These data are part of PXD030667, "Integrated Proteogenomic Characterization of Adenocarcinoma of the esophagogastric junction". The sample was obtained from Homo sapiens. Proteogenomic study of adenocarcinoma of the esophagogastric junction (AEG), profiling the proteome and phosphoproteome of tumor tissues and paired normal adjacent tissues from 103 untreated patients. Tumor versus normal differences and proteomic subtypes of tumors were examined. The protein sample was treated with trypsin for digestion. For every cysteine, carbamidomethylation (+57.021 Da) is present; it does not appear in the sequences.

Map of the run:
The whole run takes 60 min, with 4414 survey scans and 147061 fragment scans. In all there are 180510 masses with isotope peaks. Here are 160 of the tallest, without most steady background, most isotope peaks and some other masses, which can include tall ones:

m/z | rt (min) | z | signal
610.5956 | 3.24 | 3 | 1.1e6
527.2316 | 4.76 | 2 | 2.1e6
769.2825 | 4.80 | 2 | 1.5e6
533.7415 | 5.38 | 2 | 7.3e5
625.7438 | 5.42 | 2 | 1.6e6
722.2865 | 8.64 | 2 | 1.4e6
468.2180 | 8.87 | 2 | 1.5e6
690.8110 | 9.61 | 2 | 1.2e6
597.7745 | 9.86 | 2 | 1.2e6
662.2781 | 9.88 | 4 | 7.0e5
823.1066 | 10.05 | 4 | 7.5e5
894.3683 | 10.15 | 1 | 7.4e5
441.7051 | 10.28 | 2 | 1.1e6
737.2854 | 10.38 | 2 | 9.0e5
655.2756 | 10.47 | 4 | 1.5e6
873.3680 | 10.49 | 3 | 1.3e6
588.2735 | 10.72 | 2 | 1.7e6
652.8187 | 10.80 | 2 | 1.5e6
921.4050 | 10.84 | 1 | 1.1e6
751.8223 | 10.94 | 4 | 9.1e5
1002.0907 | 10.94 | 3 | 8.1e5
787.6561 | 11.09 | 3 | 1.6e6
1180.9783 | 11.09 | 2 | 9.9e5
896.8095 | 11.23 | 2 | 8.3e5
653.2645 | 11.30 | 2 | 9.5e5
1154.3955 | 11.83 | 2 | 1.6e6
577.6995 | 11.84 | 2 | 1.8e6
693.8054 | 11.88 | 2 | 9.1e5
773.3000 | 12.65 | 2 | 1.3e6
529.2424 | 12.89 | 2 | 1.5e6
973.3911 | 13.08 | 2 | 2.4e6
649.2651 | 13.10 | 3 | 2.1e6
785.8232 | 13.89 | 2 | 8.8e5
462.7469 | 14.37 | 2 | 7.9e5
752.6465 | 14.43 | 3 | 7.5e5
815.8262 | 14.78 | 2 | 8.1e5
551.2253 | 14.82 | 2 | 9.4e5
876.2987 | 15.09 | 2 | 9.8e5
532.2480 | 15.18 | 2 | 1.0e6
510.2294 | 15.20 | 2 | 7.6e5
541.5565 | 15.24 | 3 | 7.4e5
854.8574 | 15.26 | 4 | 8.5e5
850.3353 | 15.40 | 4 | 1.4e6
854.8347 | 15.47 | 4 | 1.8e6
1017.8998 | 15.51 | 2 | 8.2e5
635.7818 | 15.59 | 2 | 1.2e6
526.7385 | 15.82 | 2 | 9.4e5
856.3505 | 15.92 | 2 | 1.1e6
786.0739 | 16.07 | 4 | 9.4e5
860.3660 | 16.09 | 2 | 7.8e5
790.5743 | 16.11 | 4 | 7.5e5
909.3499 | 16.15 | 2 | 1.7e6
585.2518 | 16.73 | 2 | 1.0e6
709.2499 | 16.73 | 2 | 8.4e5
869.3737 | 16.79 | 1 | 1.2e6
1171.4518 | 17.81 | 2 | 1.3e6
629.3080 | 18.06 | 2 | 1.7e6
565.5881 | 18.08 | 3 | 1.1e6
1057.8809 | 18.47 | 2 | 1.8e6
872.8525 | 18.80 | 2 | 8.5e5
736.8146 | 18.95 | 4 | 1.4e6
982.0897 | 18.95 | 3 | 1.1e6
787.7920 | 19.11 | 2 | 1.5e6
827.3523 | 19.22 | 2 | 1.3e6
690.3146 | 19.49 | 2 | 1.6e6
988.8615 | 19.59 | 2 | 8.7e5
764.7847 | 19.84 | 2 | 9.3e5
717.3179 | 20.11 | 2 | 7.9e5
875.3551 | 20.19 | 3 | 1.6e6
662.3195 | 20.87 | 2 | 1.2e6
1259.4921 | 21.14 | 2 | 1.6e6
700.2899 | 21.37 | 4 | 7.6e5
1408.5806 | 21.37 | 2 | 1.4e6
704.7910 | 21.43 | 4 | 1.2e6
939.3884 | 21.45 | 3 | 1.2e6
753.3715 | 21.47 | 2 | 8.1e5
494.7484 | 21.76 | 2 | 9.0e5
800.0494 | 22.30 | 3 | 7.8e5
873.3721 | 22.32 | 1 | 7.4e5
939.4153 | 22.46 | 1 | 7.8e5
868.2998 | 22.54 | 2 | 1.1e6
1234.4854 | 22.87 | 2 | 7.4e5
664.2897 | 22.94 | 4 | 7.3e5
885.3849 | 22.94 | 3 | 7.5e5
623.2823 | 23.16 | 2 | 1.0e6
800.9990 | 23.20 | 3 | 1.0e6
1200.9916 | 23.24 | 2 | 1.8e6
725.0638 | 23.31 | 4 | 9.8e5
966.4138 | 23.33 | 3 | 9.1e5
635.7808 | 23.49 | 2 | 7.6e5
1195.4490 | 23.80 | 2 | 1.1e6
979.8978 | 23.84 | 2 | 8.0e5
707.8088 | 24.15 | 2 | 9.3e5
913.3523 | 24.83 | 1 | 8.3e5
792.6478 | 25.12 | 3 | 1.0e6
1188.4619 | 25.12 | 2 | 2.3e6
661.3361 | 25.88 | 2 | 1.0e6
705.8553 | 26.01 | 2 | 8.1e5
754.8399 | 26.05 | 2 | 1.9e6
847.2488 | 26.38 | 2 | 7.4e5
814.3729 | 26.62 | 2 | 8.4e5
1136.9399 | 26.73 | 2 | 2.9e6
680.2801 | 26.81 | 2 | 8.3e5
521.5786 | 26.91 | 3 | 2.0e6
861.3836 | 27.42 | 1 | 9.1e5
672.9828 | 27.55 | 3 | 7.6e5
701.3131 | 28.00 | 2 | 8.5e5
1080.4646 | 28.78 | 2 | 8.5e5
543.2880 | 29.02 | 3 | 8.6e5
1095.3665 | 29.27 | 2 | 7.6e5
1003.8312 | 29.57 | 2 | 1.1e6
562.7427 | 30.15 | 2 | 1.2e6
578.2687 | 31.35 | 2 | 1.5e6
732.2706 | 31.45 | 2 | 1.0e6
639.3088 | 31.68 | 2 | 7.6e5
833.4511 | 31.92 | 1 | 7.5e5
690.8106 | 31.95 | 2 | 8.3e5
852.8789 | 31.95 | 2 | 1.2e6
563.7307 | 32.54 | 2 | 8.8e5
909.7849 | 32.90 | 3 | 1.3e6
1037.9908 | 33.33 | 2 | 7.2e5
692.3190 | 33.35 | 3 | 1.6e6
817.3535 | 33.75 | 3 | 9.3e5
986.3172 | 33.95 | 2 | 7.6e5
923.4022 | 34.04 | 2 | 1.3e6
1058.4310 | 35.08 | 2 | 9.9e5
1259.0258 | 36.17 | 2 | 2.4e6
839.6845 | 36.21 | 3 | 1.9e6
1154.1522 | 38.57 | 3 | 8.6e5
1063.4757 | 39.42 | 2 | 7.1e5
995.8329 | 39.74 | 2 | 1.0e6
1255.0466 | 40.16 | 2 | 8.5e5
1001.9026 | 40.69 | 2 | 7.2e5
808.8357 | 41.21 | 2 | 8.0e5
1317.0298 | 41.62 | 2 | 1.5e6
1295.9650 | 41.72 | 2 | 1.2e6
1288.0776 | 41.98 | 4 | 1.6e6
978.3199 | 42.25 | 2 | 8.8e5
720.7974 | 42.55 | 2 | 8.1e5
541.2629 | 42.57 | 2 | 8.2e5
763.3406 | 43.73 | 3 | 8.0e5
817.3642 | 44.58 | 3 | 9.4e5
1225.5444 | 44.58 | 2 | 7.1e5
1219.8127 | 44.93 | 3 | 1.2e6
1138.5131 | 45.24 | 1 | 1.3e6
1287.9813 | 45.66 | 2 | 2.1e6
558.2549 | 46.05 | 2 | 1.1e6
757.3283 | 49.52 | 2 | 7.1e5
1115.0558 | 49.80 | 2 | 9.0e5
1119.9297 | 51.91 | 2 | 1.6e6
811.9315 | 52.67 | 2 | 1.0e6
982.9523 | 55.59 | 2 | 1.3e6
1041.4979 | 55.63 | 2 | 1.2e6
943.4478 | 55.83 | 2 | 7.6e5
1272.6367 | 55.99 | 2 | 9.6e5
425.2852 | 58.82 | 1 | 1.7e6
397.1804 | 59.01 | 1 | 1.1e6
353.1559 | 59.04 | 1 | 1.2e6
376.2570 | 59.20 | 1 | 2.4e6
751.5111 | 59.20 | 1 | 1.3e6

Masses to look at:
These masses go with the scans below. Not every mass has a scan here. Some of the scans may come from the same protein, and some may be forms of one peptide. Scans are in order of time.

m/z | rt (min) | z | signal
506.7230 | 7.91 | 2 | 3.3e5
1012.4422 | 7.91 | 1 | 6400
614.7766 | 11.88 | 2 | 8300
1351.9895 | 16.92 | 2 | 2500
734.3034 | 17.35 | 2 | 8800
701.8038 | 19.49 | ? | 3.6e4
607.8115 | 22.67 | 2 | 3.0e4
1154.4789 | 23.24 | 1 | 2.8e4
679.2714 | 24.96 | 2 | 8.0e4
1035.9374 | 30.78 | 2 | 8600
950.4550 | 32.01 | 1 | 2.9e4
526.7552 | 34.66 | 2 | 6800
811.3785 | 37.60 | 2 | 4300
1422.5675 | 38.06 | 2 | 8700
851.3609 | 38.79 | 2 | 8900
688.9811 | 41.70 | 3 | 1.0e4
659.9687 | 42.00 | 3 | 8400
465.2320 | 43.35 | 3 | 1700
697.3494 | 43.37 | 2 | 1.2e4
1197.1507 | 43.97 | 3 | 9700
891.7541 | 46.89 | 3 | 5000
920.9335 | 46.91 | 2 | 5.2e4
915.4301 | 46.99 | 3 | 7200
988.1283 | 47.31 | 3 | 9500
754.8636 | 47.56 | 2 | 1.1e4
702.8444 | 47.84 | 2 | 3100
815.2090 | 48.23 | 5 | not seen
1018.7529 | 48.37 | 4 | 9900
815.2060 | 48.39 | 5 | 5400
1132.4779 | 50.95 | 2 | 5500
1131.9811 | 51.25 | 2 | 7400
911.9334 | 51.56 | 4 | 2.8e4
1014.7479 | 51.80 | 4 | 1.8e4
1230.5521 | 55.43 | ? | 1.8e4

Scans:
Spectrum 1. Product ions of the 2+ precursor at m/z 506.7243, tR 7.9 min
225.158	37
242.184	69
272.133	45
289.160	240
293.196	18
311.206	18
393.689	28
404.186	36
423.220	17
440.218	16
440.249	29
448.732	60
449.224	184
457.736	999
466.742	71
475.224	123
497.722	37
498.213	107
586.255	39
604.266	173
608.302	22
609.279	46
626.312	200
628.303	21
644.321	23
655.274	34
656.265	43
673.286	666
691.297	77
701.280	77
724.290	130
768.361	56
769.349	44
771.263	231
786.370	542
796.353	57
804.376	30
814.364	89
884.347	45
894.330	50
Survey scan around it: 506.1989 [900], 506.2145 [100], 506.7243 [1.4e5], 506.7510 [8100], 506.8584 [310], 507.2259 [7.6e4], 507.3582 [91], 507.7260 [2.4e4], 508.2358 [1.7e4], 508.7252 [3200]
Peak identities: 225.158 = b2-NH3+; 242.184 = b2+; 272.133 = y2-NH3+; 289.160 = y2+; 311.206 = b3-H3PO4+; 393.689 = y7-H3PO4++; 404.186 = y3+; 440.249 = b4-H3PO4+; 457.736 = p-H3PO4++; 475.224 = y4+; 497.722 = p-H2O++; 498.213 = p-NH3++; 586.255 = y5-H2O+; 604.266 = y5+; 626.312 = b6-H3PO4+; 673.286 = y6-H3PO4+; 724.290 = b6+; 771.263 = y6+; 786.370 = y7-H3PO4+; 884.347 = y7+
Match: KLS[Phospho]EADNR - very strong

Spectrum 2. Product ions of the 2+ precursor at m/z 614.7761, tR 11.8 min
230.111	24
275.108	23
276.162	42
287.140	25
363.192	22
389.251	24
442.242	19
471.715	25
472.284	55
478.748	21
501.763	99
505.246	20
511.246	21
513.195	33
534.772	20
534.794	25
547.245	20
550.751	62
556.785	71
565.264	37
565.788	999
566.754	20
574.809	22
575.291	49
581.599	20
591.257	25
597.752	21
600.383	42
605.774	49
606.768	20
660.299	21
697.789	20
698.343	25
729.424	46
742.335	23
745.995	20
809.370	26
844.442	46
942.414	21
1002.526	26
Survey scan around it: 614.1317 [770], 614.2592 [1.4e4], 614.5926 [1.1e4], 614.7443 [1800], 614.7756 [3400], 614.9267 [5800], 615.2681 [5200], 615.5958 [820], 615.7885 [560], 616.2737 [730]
Peak identities: 230.111 = internal-AGT; 276.162 = y2+; 287.140 = b4+; 389.251 = y3+; 471.715 = y7++; 472.284 = y4-H3PO4+; 501.763 = y9-H3PO4++; 513.195 = b6-H2O+; 550.751 = y9++; 565.788 = p-H3PO4++; 600.383 = y5-H3PO4+; 605.774 = p-H2O++; 698.343 = y5+; 729.424 = y6-H3PO4+; 742.335 = b8-H3PO4+; 844.442 = y7-H3PO4+; 942.414 = y7+; 1002.526 = y9-H3PO4+
Match: GAGTDEKT[Phospho]LTR - very strong

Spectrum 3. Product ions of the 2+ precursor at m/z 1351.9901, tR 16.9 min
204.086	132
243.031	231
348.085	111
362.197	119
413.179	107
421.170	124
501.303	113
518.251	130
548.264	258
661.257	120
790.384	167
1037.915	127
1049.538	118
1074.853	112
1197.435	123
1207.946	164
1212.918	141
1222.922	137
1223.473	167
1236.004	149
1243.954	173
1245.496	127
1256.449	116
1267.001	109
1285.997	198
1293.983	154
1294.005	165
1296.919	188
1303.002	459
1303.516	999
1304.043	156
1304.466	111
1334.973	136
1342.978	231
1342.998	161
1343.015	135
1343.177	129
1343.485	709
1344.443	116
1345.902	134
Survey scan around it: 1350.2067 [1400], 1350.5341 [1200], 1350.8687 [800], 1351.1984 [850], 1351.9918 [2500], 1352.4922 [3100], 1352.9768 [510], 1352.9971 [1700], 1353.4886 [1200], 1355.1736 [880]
Peak identities: 362.197 = y3+; 548.264 = y5+; 790.384 = y7+; 1037.915 = y19-H3PO4++; 1212.918 = b22-H2O++; 1243.954 = y22++; 1303.002 = p-H3PO4++; 1304.466 = b13-H3PO4+; 1342.998 = p-H2O++; 1343.485 = p-NH3++
Match: ESGQEGSTDNDDS[Phospho]SS[Phospho]EKELGETNK - very weak; or ESGQEGS[Phospho]TDNDDSSS[Phospho]EKELGETNK - very weak; or ESGQEGSTDNDDSS[Phospho]S[Phospho]EKELGETNK - very weak; or ESGQEGS[Phospho]TDNDDS[Phospho]SSEKELGETNK - very weak

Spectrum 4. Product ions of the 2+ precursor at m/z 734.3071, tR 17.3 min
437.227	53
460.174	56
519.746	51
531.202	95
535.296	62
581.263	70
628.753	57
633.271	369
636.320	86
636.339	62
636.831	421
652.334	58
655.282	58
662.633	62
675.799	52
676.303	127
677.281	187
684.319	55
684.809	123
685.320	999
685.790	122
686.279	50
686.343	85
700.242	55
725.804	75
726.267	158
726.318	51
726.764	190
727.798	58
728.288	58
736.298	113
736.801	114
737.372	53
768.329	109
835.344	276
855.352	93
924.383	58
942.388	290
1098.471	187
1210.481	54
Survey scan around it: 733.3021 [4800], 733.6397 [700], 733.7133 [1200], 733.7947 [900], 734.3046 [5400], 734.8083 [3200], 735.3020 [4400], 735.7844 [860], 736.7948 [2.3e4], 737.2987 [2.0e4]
Peak identities: 535.296 = y5-H3PO4+; 581.263 = b8-H3PO4+; 633.271 = y5+; 655.282 = y12++; 685.320 = p-H3PO4++; 725.804 = p-NH3++; 737.372 = b9-H3PO4+; 835.344 = b9+; 1098.471 = b12-H3PO4+
Match: SAGAGS[Phospho]PARPPS[Phospho]PR - weak; or S[Phospho]AGAGSPARPPS[Phospho]PR - very weak

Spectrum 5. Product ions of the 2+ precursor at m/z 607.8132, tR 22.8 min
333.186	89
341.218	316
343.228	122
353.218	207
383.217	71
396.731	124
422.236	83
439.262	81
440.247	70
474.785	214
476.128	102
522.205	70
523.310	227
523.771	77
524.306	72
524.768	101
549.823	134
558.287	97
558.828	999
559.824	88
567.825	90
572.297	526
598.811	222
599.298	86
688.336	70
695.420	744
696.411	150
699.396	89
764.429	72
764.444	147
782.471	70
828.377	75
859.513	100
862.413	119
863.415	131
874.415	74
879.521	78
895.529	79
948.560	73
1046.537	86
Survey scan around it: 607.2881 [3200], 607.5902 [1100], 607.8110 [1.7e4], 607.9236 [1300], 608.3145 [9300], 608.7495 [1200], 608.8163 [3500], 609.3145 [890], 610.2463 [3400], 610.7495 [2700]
Peak identities: 341.218 = y3+; 353.218 = b4+; 422.236 = b5-H3PO4+; 439.262 = y8-H3PO4++; 474.785 = y9-H3PO4++; 522.205 = internal-S[Phospho]PTR; 523.310 = y10-H3PO4++; 523.771 = y9++; 558.828 = p-H3PO4++; 572.297 = y10++; 598.811 = p-H2O++; 599.298 = p-NH3++; 695.420 = y6+; 764.444 = y7-H3PO4+; 862.413 = y7+; 863.415 = y7+ isotope; 874.415 = b8+; 948.560 = y9-H3PO4+; 1046.537 = y9+
Match: APALS[Phospho]PTRPPK - very strong

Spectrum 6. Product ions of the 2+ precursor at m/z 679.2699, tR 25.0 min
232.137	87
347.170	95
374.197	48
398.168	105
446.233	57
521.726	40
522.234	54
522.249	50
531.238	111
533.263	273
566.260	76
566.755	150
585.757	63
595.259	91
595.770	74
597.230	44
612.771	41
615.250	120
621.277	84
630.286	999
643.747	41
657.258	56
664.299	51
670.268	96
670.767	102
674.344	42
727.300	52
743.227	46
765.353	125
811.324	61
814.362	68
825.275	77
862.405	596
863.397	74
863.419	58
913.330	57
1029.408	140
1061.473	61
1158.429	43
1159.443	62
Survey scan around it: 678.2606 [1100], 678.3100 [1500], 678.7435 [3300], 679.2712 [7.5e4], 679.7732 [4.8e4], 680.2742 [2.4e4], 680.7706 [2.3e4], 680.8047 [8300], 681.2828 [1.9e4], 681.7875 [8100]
Peak identities: 232.137 = y2+; 347.170 = y3+; 398.168 = b5-H3PO4+; 446.233 = y4+; 533.263 = y5+; 566.260 = y11-H3PO4++; 615.250 = y11++; 630.286 = p-H3PO4++; 643.747 = y12++; 664.299 = y6+; 670.268 = p-H2O++; 670.767 = p-NH3++; 727.300 = b8-H3PO4+; 765.353 = y7+; 825.275 = b8+; 862.405 = y8+; 1029.408 = y9+; 1158.429 = y10+
Match: AGAES[Phospho]PTMSVDGR - very strong

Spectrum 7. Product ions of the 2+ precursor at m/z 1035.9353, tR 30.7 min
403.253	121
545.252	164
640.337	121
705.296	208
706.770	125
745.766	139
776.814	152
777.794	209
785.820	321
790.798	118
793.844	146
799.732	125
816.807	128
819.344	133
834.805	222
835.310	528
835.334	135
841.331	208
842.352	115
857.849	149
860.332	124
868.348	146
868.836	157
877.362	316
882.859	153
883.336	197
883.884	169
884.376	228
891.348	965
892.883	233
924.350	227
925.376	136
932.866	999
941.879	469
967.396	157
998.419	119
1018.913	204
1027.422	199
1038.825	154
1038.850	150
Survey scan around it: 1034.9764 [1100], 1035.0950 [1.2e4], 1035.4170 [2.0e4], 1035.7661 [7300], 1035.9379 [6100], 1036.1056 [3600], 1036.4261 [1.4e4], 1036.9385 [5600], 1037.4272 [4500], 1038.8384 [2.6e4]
Peak identities: 403.253 = y4+; 705.296 = b7+; 777.794 = b14++; 785.820 = b15-H3PO4++; 819.344 = b8+; 834.805 = b15++; 842.352 = b16-H3PO4++; 891.348 = b16++; 892.883 = b17-H3PO4++; 932.866 = b17-H2O++; 941.879 = b17++; 998.419 = b18++; 1027.422 = p-NH3++
Match: TTASSQENHS[Phospho]SQTDNITLG - weak; or TTASSQENHSS[Phospho]QTDNITLG - very weak; or TTASSQENHSSQT[Phospho]DNITLG - very weak

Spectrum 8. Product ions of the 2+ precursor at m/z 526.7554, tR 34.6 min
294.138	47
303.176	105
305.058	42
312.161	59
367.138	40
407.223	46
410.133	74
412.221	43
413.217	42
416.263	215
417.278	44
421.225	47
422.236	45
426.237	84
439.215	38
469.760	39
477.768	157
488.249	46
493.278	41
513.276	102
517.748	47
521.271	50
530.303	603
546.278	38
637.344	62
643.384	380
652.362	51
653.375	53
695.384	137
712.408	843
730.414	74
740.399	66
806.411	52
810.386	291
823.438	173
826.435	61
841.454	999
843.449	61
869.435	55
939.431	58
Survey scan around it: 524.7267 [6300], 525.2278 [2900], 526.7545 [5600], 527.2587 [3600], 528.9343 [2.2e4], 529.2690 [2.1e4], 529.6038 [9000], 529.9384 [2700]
Peak identities: 303.176 = y2+; 312.161 = b3-H3PO4+; 410.133 = b3+; 416.263 = y3+; 421.225 = y7-H3PO4++; 477.768 = p-H3PO4++; 513.276 = y4-NH3+; 517.748 = p-H2O++; 530.303 = y4+; 643.384 = y5+; 652.362 = b6-H3PO4+; 712.408 = y6-H3PO4+; 810.386 = y6+; 841.454 = y7-H3PO4+; 939.431 = y7+
Match: LES[Phospho]LNIQR - very strong

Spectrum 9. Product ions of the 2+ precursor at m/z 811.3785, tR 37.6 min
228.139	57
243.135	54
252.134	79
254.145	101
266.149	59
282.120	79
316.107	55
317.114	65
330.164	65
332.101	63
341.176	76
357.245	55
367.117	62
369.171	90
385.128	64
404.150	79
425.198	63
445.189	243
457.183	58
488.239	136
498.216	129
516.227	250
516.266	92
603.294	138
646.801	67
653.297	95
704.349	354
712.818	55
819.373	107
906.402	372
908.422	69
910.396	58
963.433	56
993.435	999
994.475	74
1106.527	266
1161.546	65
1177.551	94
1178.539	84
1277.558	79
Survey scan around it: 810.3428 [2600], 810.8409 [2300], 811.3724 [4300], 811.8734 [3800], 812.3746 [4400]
Peak identities: 243.135 = internal-LE; 282.120 = internal-SGH; 330.164 = b3+; 445.189 = b4+; 498.216 = b5-H2O+; 516.227 = b5+; 516.266 = y4+; 603.294 = y5+; 646.801 = y12++; 704.349 = y6+; 819.373 = y7+; 906.402 = y8+; 993.435 = y9+; 1106.527 = y10+; 1177.551 = y11+
Match: SLEDALSSDTSGHFR - very strong

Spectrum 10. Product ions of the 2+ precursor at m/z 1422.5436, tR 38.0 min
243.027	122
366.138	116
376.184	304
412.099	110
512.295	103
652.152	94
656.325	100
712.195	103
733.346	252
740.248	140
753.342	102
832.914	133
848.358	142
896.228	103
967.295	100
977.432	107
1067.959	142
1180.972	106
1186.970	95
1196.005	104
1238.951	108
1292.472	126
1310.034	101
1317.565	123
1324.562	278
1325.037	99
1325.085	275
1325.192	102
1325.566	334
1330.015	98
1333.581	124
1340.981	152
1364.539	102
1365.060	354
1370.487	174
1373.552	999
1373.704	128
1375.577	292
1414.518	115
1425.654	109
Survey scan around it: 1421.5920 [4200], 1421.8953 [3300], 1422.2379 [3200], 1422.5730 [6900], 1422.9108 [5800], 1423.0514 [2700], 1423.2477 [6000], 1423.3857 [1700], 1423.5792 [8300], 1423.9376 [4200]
Peak identities: 376.184 = y4+; 712.195 = b7+; 733.346 = y7+; 832.914 = y16++; 848.358 = y8+; 1292.472 = b24++; 1340.981 = b26-NH3++; 1373.552 = p-H3PO4++
Match: GEGGS[Phospho]EDGS[Phospho]EDGLPEGIHLDKNDDGGK - weak

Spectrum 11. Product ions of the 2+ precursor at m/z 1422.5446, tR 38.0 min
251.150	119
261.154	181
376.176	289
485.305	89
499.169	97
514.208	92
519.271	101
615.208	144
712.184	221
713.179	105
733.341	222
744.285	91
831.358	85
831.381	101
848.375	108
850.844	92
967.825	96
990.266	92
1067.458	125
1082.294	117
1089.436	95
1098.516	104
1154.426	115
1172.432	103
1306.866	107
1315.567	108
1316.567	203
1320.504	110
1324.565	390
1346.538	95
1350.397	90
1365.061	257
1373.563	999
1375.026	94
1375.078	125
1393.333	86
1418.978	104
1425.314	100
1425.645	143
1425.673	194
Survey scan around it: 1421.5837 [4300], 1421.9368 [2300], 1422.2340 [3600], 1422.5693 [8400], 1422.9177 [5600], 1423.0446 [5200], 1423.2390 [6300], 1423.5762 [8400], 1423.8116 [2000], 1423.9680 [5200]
Peak identities: 251.150 = internal-IH; 261.154 = y3+; 376.176 = y4+; 499.169 = b6-H3PO4+; 712.184 = b7+; 733.341 = y7+; 831.358 = y8-NH3+; 848.375 = y8+; 1082.294 = b11-H3PO4+; 1098.516 = y10+; 1320.504 = y25-H2O++; 1350.397 = b13+; 1373.563 = p-H3PO4++
Match: GEGGS[Phospho]EDGS[Phospho]EDGLPEGIHLDKNDDGGK - strong

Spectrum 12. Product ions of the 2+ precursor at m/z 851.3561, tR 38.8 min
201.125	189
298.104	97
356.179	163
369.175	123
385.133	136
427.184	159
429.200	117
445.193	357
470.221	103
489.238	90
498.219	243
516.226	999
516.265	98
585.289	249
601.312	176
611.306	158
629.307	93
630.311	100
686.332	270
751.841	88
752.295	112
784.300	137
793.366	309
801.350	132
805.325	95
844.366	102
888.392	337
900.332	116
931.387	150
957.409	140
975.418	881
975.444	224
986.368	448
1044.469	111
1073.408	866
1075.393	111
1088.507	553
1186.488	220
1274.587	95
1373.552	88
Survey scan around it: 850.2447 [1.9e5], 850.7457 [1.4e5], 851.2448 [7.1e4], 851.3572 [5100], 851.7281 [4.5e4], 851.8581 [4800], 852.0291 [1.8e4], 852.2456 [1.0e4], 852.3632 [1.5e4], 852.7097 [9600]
Against scan 9, the neutral mass is about 79.96 Da heavier. Recurring here: scan 9's b4+, b5+ and y4+. Moved by the same mass: that scan's y6+ to 784.300, y8+ to 986.368, y9+ to 1073.408, y10+ to 1186.488.
Peak identities: 201.125 = b2+; 427.184 = b4-H2O+; 445.193 = b4+; 498.219 = b5-H2O+; 516.226 = b5+; 516.265 = y4+; 585.289 = y5-H3PO4+; 601.312 = a6+; 611.306 = b6-H2O+; 629.307 = b6+; 686.332 = y6-H3PO4+; 784.300 = y6+; 801.350 = y7-H3PO4+; 888.392 = y8-H3PO4+; 975.418 = y9-H3PO4+; 986.368 = y8+; 1073.408 = y9+; 1088.507 = y10-H3PO4+; 1186.488 = y10+; 1274.587 = y12-H3PO4+
Match: SLEDALSSDTS[Phospho]GHFR - strong

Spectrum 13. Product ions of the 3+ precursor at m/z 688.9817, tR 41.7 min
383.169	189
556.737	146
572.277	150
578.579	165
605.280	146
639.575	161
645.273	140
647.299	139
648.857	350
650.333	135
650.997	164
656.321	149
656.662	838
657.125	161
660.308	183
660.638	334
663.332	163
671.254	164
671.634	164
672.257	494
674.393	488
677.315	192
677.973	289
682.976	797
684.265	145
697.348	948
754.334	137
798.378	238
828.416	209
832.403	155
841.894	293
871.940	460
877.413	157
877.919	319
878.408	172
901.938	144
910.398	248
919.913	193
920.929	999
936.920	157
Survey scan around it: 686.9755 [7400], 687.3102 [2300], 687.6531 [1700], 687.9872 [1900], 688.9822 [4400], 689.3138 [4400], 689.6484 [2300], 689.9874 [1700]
Peak identities: 383.169 = b4+; 656.321 = p-H3PO4+++; 672.257 = b7+; 674.393 = y6+; 682.976 = p-H2O+++; 697.348 = y12++; 798.378 = y14++; 828.416 = y16-H3PO4++; 841.894 = y15++; 871.940 = y17-H3PO4++; 877.413 = y16++; 877.919 = y16++ isotope; 910.398 = b17++; 920.929 = y17++; 936.920 = b18-H2O++
Match: SHSASSDPADRLS[Phospho]PFLAAR - strong

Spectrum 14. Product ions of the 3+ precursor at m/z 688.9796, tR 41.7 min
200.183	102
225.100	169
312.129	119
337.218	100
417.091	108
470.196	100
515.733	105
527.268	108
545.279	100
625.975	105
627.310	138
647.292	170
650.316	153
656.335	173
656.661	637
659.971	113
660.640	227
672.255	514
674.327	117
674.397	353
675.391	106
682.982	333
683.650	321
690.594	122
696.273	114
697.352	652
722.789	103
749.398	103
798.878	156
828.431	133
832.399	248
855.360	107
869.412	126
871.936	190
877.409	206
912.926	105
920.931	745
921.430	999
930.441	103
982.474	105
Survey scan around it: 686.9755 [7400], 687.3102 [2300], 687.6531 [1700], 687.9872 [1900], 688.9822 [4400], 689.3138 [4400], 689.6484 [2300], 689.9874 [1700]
Same precursor as scan 13 and at about the same time. Shared peaks include that scan's b7+, y6+, y12++, y16++ and y17++.
Peak identities: 225.100 = b2+; 312.129 = b3+; 470.196 = b5+; 647.292 = b13-H3PO4++; 656.335 = p-H3PO4+++; 659.971 = y18+++; 672.255 = b7+; 674.397 = y6+; 682.982 = p-H2O+++; 696.273 = b13++; 697.352 = y12++; 749.398 = y14-H3PO4++; 828.431 = y16-H3PO4++; 871.936 = y17-H3PO4++; 877.409 = y16++; 920.931 = y17++; 921.430 = y17++ isotope
Match: SHSASSDPADRLS[Phospho]PFLAAR - strong

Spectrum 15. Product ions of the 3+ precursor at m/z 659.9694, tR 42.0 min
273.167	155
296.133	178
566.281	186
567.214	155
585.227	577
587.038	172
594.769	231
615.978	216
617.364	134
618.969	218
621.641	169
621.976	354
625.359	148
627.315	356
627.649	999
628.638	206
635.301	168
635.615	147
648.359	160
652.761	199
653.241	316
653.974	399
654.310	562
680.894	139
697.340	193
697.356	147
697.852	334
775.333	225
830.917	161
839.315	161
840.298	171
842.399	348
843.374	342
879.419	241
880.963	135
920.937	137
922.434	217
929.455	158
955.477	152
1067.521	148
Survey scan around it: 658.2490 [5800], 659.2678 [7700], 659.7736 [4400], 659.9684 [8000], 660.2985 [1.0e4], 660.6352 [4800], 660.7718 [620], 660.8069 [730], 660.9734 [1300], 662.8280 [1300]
Peak identities: 296.133 = b3+; 567.214 = b6-H2O+; 585.227 = b6+; 627.315 = p-H3PO4+++; 648.359 = y12-H3PO4++; 652.761 = b12++; 653.974 = p-H2O+++; 654.310 = p-NH3+++; 697.356 = y12++; 920.937 = y17++
Match: HSASSDPADRLS[Phospho]PFLAAR - very weak

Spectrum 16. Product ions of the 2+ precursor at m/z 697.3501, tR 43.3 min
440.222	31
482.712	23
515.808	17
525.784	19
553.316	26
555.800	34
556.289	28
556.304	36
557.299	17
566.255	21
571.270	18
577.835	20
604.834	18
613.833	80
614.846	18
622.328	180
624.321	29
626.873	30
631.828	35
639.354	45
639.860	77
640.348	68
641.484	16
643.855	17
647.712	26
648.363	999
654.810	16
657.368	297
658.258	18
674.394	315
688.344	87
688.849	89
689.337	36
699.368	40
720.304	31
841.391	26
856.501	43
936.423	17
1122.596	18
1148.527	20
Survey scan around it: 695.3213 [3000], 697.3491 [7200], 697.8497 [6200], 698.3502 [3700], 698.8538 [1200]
Peak identities: 440.222 = b4+; 482.712 = b8++; 525.784 = b10-H3PO4++; 553.316 = b5+; 555.800 = y9++; 556.304 = y9++ isotope; 566.255 = b10-NH3++; 622.328 = b6-H3PO4+; 648.363 = p-H3PO4++; 657.368 = y6-NH3+; 674.394 = y6+; 688.344 = p-H2O++; 688.849 = p-NH3++; 720.304 = b6+; 841.391 = y7+; 856.501 = y8-H3PO4+; 1148.527 = b10+
Match: PADRLS[Phospho]PFLAAR - very strong

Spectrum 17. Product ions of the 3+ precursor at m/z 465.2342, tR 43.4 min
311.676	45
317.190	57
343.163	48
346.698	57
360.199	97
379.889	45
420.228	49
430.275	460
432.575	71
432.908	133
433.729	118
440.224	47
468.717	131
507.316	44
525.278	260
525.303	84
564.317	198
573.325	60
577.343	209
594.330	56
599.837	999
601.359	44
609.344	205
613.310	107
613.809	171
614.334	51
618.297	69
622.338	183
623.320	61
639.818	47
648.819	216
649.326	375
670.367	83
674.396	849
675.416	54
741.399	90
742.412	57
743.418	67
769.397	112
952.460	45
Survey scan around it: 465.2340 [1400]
Peak identities: 317.190 = y3+; 360.199 = b7-H3PO4++; 430.275 = y4+; 432.575 = p-H3PO4+++; 433.729 = b8-H3PO4++; 440.224 = b4+; 564.317 = y10-H3PO4++; 577.343 = y5+; 599.837 = y11-H3PO4++; 613.310 = y10++; 622.338 = b6-H3PO4+; 639.818 = y11-H2O++; 648.819 = y11++; 674.396 = y6+; 743.418 = y7-H3PO4+
Match: PADRLS[Phospho]PFLAAR - very strong

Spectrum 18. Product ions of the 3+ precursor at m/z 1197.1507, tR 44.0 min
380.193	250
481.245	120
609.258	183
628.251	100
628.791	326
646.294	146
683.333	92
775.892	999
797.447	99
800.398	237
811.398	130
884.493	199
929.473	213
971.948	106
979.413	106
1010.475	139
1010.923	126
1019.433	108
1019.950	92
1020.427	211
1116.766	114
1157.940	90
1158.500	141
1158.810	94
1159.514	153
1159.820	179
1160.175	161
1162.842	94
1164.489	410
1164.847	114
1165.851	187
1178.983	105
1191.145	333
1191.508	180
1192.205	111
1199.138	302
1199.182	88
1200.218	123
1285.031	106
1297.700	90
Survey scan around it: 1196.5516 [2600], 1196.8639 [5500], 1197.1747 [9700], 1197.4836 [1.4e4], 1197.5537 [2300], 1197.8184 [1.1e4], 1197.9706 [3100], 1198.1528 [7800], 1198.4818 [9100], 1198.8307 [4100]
Peak identities: 380.193 = b3+; 481.245 = b4+; 628.791 = y11++; 646.294 = y5+; 1157.940 = y20++; 1159.514 = y10+; 1164.489 = p-H3PO4+++; 1191.145 = p-H2O+++
Match: IEHTYTGGVDSDLGEAMS[Phospho]DCDPDGPLMCHTTK - weak; or IEHTYTGGVDS[Phospho]DLGEAMSDCDPDGPLMCHTTK - very weak; or IEHTYT[Phospho]GGVDSDLGEAMSDCDPDGPLMCHTTK - very weak

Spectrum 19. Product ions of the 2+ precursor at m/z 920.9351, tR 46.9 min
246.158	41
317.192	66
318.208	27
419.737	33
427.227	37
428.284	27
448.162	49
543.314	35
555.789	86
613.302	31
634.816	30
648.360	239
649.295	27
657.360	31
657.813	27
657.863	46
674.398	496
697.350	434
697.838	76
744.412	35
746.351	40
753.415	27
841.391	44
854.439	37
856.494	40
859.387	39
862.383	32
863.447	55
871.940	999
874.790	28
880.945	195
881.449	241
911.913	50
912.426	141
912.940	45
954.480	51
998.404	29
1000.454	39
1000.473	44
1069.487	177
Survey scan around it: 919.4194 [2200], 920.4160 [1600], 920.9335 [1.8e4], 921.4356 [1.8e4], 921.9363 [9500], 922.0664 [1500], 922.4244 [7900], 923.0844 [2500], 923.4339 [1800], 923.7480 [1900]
Compared with scan 16, the neutral mass is about 447.17 Da heavier. Shared peaks include that scan's y6+, y7+ and y9++. Moved by the same mass: scan 16's b5+ to 1000.473 (b10+ here).
Peak identities: 246.158 = y2+; 317.192 = y3+; 448.162 = b5+; 555.789 = y9++; 613.302 = y10++; 648.360 = y12-H3PO4++; 657.360 = y6-NH3+; 674.398 = y6+; 697.350 = y12++; 746.351 = y13-NH3++; 841.391 = y7+; 856.494 = y8-H3PO4+; 871.940 = p-H3PO4++; 911.913 = p-H2O++; 912.426 = p-NH3++; 954.480 = y8+; 1000.473 = b10+; 1069.487 = b11-H3PO4+
Match: SASSDPADRLS[Phospho]PFLAAR - very strong

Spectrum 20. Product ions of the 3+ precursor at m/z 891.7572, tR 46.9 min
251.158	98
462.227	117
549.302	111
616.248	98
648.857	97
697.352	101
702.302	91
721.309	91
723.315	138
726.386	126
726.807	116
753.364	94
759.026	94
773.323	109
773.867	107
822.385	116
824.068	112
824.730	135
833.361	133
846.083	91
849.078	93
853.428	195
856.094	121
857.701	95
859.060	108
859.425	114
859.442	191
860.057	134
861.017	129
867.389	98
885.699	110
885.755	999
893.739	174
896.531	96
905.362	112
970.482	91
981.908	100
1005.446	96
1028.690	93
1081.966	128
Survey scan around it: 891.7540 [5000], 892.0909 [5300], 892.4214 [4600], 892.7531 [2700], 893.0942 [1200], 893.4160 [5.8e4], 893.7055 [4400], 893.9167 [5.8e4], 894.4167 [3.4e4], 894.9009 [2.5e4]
Peak identities: 697.352 = y12++; 885.755 = p-H2O+++
Match: EPTAPLSHSASSDPADRLS[Phospho]PFLAAR - weak

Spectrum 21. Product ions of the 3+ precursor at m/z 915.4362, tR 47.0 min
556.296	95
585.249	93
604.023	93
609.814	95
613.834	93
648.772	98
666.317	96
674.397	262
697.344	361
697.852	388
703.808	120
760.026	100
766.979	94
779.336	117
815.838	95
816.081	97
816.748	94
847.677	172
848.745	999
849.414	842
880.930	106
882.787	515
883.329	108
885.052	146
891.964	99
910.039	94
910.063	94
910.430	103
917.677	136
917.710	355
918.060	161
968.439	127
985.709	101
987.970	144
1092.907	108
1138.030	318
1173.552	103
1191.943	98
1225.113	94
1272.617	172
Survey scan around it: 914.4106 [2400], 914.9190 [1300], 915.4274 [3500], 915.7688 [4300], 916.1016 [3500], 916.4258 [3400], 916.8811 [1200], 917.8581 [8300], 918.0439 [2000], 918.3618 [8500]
Peak identities: 674.397 = y6+; 697.344 = y12++; 697.852 = y12++ isotope; 882.787 = p-H3PO4+++; 1138.030 = y21++; 1173.552 = y22++; 1272.617 = y24++
Match: AEPTAPLSHSASSDPADRLS[Phospho]PFLAAR - weak

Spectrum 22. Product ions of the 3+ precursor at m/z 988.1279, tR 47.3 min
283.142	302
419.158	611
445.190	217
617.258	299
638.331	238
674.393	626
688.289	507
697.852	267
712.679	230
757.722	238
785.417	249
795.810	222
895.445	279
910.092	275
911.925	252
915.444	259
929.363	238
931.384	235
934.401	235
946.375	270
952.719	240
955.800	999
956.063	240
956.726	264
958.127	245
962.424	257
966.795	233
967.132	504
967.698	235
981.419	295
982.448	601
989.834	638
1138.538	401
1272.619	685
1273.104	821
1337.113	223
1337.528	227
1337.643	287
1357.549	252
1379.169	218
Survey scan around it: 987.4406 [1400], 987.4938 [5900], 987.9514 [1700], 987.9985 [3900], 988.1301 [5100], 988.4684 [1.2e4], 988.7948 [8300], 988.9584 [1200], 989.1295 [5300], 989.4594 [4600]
Peak identities: 419.158 = b4+; 617.258 = b6+; 674.393 = y6+; 688.289 = b7+; 911.925 = y17-H2O++; 966.795 = p-CH4SO+++; 967.132 = p-CH4SO+++ isotope; 982.448 = p-NH3+++; 1272.619 = y24++; 1337.113 = y25++
Match: M[Oxidation]AAEPTAPLSHSASSDPADRLS[Phospho]PFLAAR - weak; or M[Oxidation]AAEPTAPLSHSASS[Phospho]DPADRLSPFLAAR - very weak; or M[Oxidation]AAEPTAPLS[Phospho]HSASSDPADRLSPFLAAR - very weak

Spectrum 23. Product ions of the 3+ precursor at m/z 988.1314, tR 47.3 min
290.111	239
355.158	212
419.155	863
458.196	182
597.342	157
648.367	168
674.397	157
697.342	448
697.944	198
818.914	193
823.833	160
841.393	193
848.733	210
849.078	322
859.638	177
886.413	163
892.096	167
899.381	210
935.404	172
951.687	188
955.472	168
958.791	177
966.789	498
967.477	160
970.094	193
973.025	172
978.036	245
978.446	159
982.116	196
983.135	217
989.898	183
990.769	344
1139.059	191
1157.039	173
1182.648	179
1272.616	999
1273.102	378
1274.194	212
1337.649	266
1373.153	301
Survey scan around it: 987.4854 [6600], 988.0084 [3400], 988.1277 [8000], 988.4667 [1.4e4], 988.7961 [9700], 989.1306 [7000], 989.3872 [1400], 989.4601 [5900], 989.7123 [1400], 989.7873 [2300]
Relative to scan 19, this peptide measures about 1121.52 Da heavier. Recurring here: that scan's y6+, y7+ and y12++.
Peak identities: 290.111 = b3+; 355.158 = b4-CH4SO+; 419.155 = b4+; 648.367 = y12-H3PO4++; 674.397 = y6+; 697.342 = y12++; 841.393 = y7+; 955.472 = p-H3PO4+++; 966.789 = p-CH4SO+++; 982.116 = p-H2O+++; 1272.616 = y24++
Match: M[Oxidation]AAEPTAPLSHSASSDPADRLS[Phospho]PFLAAR - weak

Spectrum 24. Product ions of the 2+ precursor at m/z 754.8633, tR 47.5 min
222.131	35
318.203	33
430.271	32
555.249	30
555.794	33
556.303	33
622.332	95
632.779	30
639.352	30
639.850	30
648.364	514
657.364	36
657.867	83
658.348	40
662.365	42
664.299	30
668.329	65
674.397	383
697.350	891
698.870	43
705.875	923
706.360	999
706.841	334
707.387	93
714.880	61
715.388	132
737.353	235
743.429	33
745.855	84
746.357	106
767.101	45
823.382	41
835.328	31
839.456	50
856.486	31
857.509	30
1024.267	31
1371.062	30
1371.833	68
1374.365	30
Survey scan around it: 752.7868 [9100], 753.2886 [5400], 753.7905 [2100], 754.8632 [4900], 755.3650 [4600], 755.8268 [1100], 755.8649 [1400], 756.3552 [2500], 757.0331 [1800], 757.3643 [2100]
Against scan 16, the neutral mass is about 115.03 Da heavier. The peaks in common include that scan's y6+ and y9++. Shifted by that mass: scan 16's b4+ to 555.249 (b5+ here), b5+ to 668.329 (b6+ here), b6+ to 835.328 (b7+ here).
Peak identities: 430.271 = y4+; 555.249 = b5+; 555.794 = y9++; 648.364 = y12-H3PO4++; 657.364 = y6-NH3+; 668.329 = b6+; 674.397 = y6+; 697.350 = y12++; 705.875 = p-H3PO4++; 737.353 = b7-H3PO4+; 743.429 = y7-H3PO4+; 745.855 = p-H2O++; 746.357 = p-NH3++; 823.382 = y7-H2O+; 835.328 = b7+; 856.486 = y8-H3PO4+
Match: DPADRLS[Phospho]PFLAAR - very strong

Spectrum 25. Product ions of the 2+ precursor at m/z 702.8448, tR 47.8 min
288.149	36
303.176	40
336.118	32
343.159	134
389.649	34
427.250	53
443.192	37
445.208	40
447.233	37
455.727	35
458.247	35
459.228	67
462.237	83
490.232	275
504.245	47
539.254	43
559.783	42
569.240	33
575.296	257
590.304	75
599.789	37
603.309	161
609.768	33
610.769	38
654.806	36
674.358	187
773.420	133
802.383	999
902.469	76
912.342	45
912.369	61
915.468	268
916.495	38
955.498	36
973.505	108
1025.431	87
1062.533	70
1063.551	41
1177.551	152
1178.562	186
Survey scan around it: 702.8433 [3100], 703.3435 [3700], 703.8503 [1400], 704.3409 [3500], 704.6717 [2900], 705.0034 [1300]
Peak identities: 303.176 = y2+; 343.159 = b3+; 458.247 = y7++; 462.237 = a4+; 490.232 = b4+; 504.245 = internal-QDFI; 590.304 = y4+; 603.309 = b5+; 802.383 = y6+; 915.468 = y7+; 1062.533 = y8+; 1177.551 = y9+; 1178.562 = y9+ isotope
Match: VQDFIPDTWQR - very strong

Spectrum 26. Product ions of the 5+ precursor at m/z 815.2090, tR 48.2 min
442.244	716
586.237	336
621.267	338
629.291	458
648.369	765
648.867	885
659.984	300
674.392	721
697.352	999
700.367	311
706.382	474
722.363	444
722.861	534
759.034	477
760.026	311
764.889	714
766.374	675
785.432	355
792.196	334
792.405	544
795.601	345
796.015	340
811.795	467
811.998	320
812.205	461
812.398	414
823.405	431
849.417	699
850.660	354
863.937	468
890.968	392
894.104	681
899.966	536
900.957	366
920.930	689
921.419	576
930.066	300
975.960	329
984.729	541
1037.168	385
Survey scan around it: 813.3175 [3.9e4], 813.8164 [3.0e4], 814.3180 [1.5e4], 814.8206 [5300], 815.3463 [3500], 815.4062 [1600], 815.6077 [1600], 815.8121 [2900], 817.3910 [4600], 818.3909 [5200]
Against scan 13, this peptide measures about 2007.09 Da heavier. Recurring here: scan 13's y6+, y12++ and y17++.
Peak identities: 629.291 = internal-PLM[Oxidation]AAE; 648.369 = y12-H3PO4++; 648.867 = y12-H3PO4++ isotope; 674.392 = y6+; 697.352 = y12++; 700.367 = b13++; 706.382 = b6+; 759.034 = y21+++; 764.889 = b14++; 785.432 = b7-H2O+; 795.601 = p-H3PO4^5; 811.795 = p-NH3^5; 811.998 = p-NH3^5 isotope; 812.205 = p-NH3^5 2nd isotope; 812.398 = p-NH3^5 3rd isotope; 863.937 = b16++; 920.930 = y17++
Match: HPELTKPPPLM[Oxidation]AAEPTAPLSHSASSDPADRLS[Phospho]PFLAAR - weak

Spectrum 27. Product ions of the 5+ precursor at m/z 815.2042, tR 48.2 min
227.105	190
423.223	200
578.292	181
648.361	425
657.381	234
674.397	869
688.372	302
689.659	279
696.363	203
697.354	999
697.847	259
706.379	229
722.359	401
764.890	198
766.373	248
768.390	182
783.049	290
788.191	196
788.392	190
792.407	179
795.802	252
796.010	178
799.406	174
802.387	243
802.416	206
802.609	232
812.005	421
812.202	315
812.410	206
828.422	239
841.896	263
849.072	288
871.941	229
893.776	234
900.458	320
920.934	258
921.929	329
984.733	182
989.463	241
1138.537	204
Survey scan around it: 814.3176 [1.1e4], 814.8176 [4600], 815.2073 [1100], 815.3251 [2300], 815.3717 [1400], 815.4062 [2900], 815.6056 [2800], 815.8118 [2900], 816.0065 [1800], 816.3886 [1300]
Compared with scan 13, the neutral mass is about 2007.06 Da heavier. Recurring here: that scan's y6+, y12++, y15++ and y17++.
Peak identities: 578.292 = b5+; 648.361 = y12-H3PO4++; 657.381 = y6-NH3+; 674.397 = y6+; 688.372 = b6-H2O+; 697.354 = y12++; 706.379 = b6+; 764.890 = b14++; 828.422 = y16-H3PO4++; 841.896 = y15++; 871.941 = y17-H3PO4++; 893.776 = b26+++; 920.934 = y17++; 989.463 = y18++
Match: HPELTKPPPLM[Oxidation]AAEPTAPLSHSASSDPADRLS[Phospho]PFLAAR - weak

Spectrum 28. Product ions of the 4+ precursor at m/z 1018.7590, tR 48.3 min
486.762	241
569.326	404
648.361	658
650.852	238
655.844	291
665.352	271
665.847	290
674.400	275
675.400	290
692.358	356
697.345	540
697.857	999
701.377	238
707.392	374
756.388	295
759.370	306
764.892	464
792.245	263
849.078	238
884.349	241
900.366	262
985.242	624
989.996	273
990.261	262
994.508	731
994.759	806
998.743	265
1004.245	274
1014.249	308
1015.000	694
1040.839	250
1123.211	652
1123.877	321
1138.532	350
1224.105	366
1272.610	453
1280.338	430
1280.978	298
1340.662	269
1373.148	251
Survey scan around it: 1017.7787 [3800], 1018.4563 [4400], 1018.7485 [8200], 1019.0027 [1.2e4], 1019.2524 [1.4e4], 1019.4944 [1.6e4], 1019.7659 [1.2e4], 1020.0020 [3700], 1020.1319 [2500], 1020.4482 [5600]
Peak identities: 569.326 = internal-PELTK; 648.361 = y12-H3PO4++; 655.844 = b12-H2O++; 674.400 = y6+; 697.345 = y12++; 756.388 = b14-NH3++; 764.892 = b14++; 1014.249 = p-H2O++++; 1224.105 = y23++; 1272.610 = y24++
Match: HPELTKPPPLM[Oxidation]AAEPTAPLSHSASSDPADRLS[Phospho]PFLAAR - weak

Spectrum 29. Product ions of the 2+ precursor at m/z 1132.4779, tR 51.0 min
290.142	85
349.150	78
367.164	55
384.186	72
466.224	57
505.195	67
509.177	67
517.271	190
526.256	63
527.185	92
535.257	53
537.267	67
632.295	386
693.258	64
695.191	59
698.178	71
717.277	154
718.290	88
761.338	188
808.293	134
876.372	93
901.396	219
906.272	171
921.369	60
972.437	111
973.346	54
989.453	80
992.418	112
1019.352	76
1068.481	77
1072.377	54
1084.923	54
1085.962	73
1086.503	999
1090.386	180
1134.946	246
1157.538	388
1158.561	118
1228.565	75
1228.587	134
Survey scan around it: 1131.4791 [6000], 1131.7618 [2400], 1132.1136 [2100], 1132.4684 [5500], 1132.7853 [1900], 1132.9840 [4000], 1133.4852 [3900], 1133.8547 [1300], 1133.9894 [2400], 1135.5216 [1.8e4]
Peak identities: 290.142 = y2+; 367.164 = b4-NH3+; 384.186 = b4+; 517.271 = y5+; 527.185 = b5-NH3+; 632.295 = y6+; 761.338 = y7+; 876.372 = y8+; 906.272 = b8-NH3+; 972.437 = y9-NH3+; 989.453 = y9+; 1019.352 = b9-NH3+; 1068.481 = y10-H2O+; 1086.503 = y10+; 1090.386 = b10-NH3+; 1157.538 = y11+; 1228.587 = y12+
Match: QPGTCS[Phospho]PDLAAPLDEN[Deamidated]GAVDR - weak

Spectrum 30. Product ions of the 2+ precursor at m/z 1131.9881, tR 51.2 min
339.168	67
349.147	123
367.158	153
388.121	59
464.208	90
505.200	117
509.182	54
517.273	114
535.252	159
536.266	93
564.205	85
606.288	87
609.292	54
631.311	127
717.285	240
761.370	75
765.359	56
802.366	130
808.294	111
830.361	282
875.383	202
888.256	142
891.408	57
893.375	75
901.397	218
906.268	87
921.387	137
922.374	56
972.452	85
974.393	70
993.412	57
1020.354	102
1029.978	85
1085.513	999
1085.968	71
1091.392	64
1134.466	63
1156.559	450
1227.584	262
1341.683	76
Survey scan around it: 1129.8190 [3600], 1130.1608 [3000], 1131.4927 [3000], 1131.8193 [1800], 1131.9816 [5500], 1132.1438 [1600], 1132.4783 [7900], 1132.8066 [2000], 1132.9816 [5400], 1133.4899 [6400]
Peak identities: 367.158 = b4-NH3+; 517.273 = y5+; 631.311 = y6+; 875.383 = y8+; 891.408 = y17-H3PO4++; 906.268 = b8-NH3+; 1085.513 = y10+; 1156.559 = y11+; 1227.584 = y12+
Match: QPGTCS[Phospho]PDLAAPLDENGAVDR - strong

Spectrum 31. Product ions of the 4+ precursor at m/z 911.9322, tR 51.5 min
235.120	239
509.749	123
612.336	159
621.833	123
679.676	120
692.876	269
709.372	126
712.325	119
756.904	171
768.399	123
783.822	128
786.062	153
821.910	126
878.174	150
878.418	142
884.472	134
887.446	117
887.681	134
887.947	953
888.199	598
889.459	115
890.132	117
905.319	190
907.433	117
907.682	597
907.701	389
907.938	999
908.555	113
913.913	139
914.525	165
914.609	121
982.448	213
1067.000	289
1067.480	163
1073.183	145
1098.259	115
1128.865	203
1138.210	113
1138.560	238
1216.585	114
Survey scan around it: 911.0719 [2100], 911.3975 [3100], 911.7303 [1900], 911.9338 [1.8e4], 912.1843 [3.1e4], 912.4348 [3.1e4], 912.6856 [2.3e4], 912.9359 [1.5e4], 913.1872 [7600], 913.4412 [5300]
Peak identities: none
Match: unknown

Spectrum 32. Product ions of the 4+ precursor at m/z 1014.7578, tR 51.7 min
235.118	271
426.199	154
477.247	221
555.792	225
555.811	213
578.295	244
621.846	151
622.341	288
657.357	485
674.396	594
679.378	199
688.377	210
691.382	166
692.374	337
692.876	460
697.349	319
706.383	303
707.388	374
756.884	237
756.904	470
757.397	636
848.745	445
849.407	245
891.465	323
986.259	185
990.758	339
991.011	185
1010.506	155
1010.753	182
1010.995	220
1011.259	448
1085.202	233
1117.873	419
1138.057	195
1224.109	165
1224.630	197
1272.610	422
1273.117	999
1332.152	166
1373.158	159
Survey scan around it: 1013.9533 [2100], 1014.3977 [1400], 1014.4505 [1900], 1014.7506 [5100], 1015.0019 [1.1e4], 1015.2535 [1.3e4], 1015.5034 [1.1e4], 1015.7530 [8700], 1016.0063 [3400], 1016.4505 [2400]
Against scan 19, this peptide measures about 2215.15 Da heavier. The peaks in common include that scan's y6+, y9++ and y12++.
Peak identities: 235.118 = b2+; 477.247 = b4+; 555.792 = y9++; 555.811 = b10++; 578.295 = b5+; 674.396 = y6+; 688.377 = b6-H2O+; 692.374 = b13++; 692.876 = b13++ isotope; 697.349 = y12++; 706.383 = b6+; 756.904 = b14++; 848.745 = y24+++; 891.465 = b17++; 1010.506 = p-NH3++++; 1010.753 = p-NH3++++ isotope; 1010.995 = p-NH3++++ 2nd isotope; 1085.202 = y31+++; 1138.057 = y21++; 1224.109 = y23++; 1224.630 = b11-NH3+; 1272.610 = y24++; 1273.117 = y24++ isotope; 1332.152 = b26++
Match: HPELTKPPPLMAAEPTAPLSHSASSDPADRLS[Phospho]PFLAAR - moderate; or HPELTKPPPLMAAEPTAPLS[Phospho]HSASSDPADRLSPFLAAR - very weak; or HPELTKPPPLMAAEPTAPLSHS[Phospho]ASSDPADRLSPFLAAR - very weak

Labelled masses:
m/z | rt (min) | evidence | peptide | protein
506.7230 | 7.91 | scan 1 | KLS[Phospho]EADNR | SSR3
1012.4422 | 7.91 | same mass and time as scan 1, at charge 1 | KLS[Phospho]EADNR | SSR3
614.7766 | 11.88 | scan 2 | GAGTDEKT[Phospho]LTR | ANXA6
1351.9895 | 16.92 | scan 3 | ESGQEGSTDNDDS[Phospho]SS[Phospho]EKELGETNK (only a guess) | ZNF217, if the peptide is right
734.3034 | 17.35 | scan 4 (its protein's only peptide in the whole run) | SAGAGS[Phospho]PARPPS[Phospho]PR (site uncertain) | LSM11 (rests on one peptide)
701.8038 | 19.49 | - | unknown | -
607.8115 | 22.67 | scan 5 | APALS[Phospho]PTRPPK | SORBS2 (or a close relative)
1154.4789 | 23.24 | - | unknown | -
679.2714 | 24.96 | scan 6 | AGAES[Phospho]PTMSVDGR | ZNF217
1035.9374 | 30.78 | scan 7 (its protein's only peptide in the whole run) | TTASSQENHS[Phospho]SQTDNITLG (only a guess) | P2RY13, if the peptide is right (rests on one peptide)
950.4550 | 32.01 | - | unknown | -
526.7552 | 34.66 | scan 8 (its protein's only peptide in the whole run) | LES[Phospho]LNIQR | EIF3A (rests on one peptide)
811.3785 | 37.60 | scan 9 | SLEDALSSDTSGHFR | ANXA6
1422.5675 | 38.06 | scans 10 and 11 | GEGGS[Phospho]EDGS[Phospho]EDGLPEGIHLDKNDDGGK | ZNF217
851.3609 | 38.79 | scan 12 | SLEDALSSDTS[Phospho]GHFR | ANXA6
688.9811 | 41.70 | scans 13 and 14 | SHSASSDPADRLS[Phospho]PFLAAR | TBC1D24
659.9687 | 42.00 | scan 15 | HSASSDPADRLS[Phospho]PFLAAR (only a guess) | TBC1D24, if the peptide is right
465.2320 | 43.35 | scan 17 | PADRLS[Phospho]PFLAAR | TBC1D24
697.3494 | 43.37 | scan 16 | PADRLS[Phospho]PFLAAR | TBC1D24
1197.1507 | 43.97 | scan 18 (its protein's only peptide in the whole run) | IEHTYTGGVDSDLGEAMS[Phospho]DCDPDGPLMCHTTK (only a guess) | EFTUD2, if the peptide is right (rests on one peptide)
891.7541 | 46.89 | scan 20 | EPTAPLSHSASSDPADRLS[Phospho]PFLAAR (only a guess) | TBC1D24, if the peptide is right
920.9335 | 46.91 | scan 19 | SASSDPADRLS[Phospho]PFLAAR | TBC1D24
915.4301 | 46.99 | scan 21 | AEPTAPLSHSASSDPADRLS[Phospho]PFLAAR (uncertain) | TBC1D24, if the peptide is right
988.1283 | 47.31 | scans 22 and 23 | M[Oxidation]AAEPTAPLSHSASSDPADRLS[Phospho]PFLAAR (uncertain) | TBC1D24, if the peptide is right
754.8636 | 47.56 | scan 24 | DPADRLS[Phospho]PFLAAR | TBC1D24
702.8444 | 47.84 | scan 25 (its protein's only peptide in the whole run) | VQDFIPDTWQR | DDX60 (rests on one peptide)
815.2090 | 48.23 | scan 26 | HPELTKPPPLM[Oxidation]AAEPTAPLSHSASSDPADRLS[Phospho]PFLAAR (uncertain) | TBC1D24, if the peptide is right
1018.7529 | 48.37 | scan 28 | HPELTKPPPLM[Oxidation]AAEPTAPLSHSASSDPADRLS[Phospho]PFLAAR (uncertain) | TBC1D24, if the peptide is right
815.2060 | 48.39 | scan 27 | HPELTKPPPLM[Oxidation]AAEPTAPLSHSASSDPADRLS[Phospho]PFLAAR (uncertain) | TBC1D24, if the peptide is right
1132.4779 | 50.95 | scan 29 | QPGTCS[Phospho]PDLAAPLDEN[Deamidated]GAVDR (uncertain) | ZNF217, if the peptide is right
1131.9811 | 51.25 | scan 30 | QPGTCS[Phospho]PDLAAPLDENGAVDR | ZNF217
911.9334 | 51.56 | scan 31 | unknown | -
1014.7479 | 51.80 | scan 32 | HPELTKPPPLMAAEPTAPLSHSASSDPADRLS[Phospho]PFLAAR (uncertain) | TBC1D24, if the peptide is right
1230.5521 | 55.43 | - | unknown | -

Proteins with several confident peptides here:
- Scans 2, 9 and 12: 2 peptides of Annexin A6 (ANXA6, P08133). These scans cover residues 484-498 and 614-624 of its 673 residues.
- Scans 6, 11 and 30: 3 peptides of Zinc finger protein 217 (ZNF217, O75362). These scans cover residues 403-463 of its 1048 residues. Scans 3, 10 and 29 may belong here too.
- Scans 13, 14, 16, 17, 19 and 24: 4 peptides of TBC1 domain family member 24 (TBC1D24, Q9ULP9). These scans cover residues 468-486 of its 559 residues. Scans 15, 20, 21, 22, 23, 26, 27, 28 and 32 may belong here too.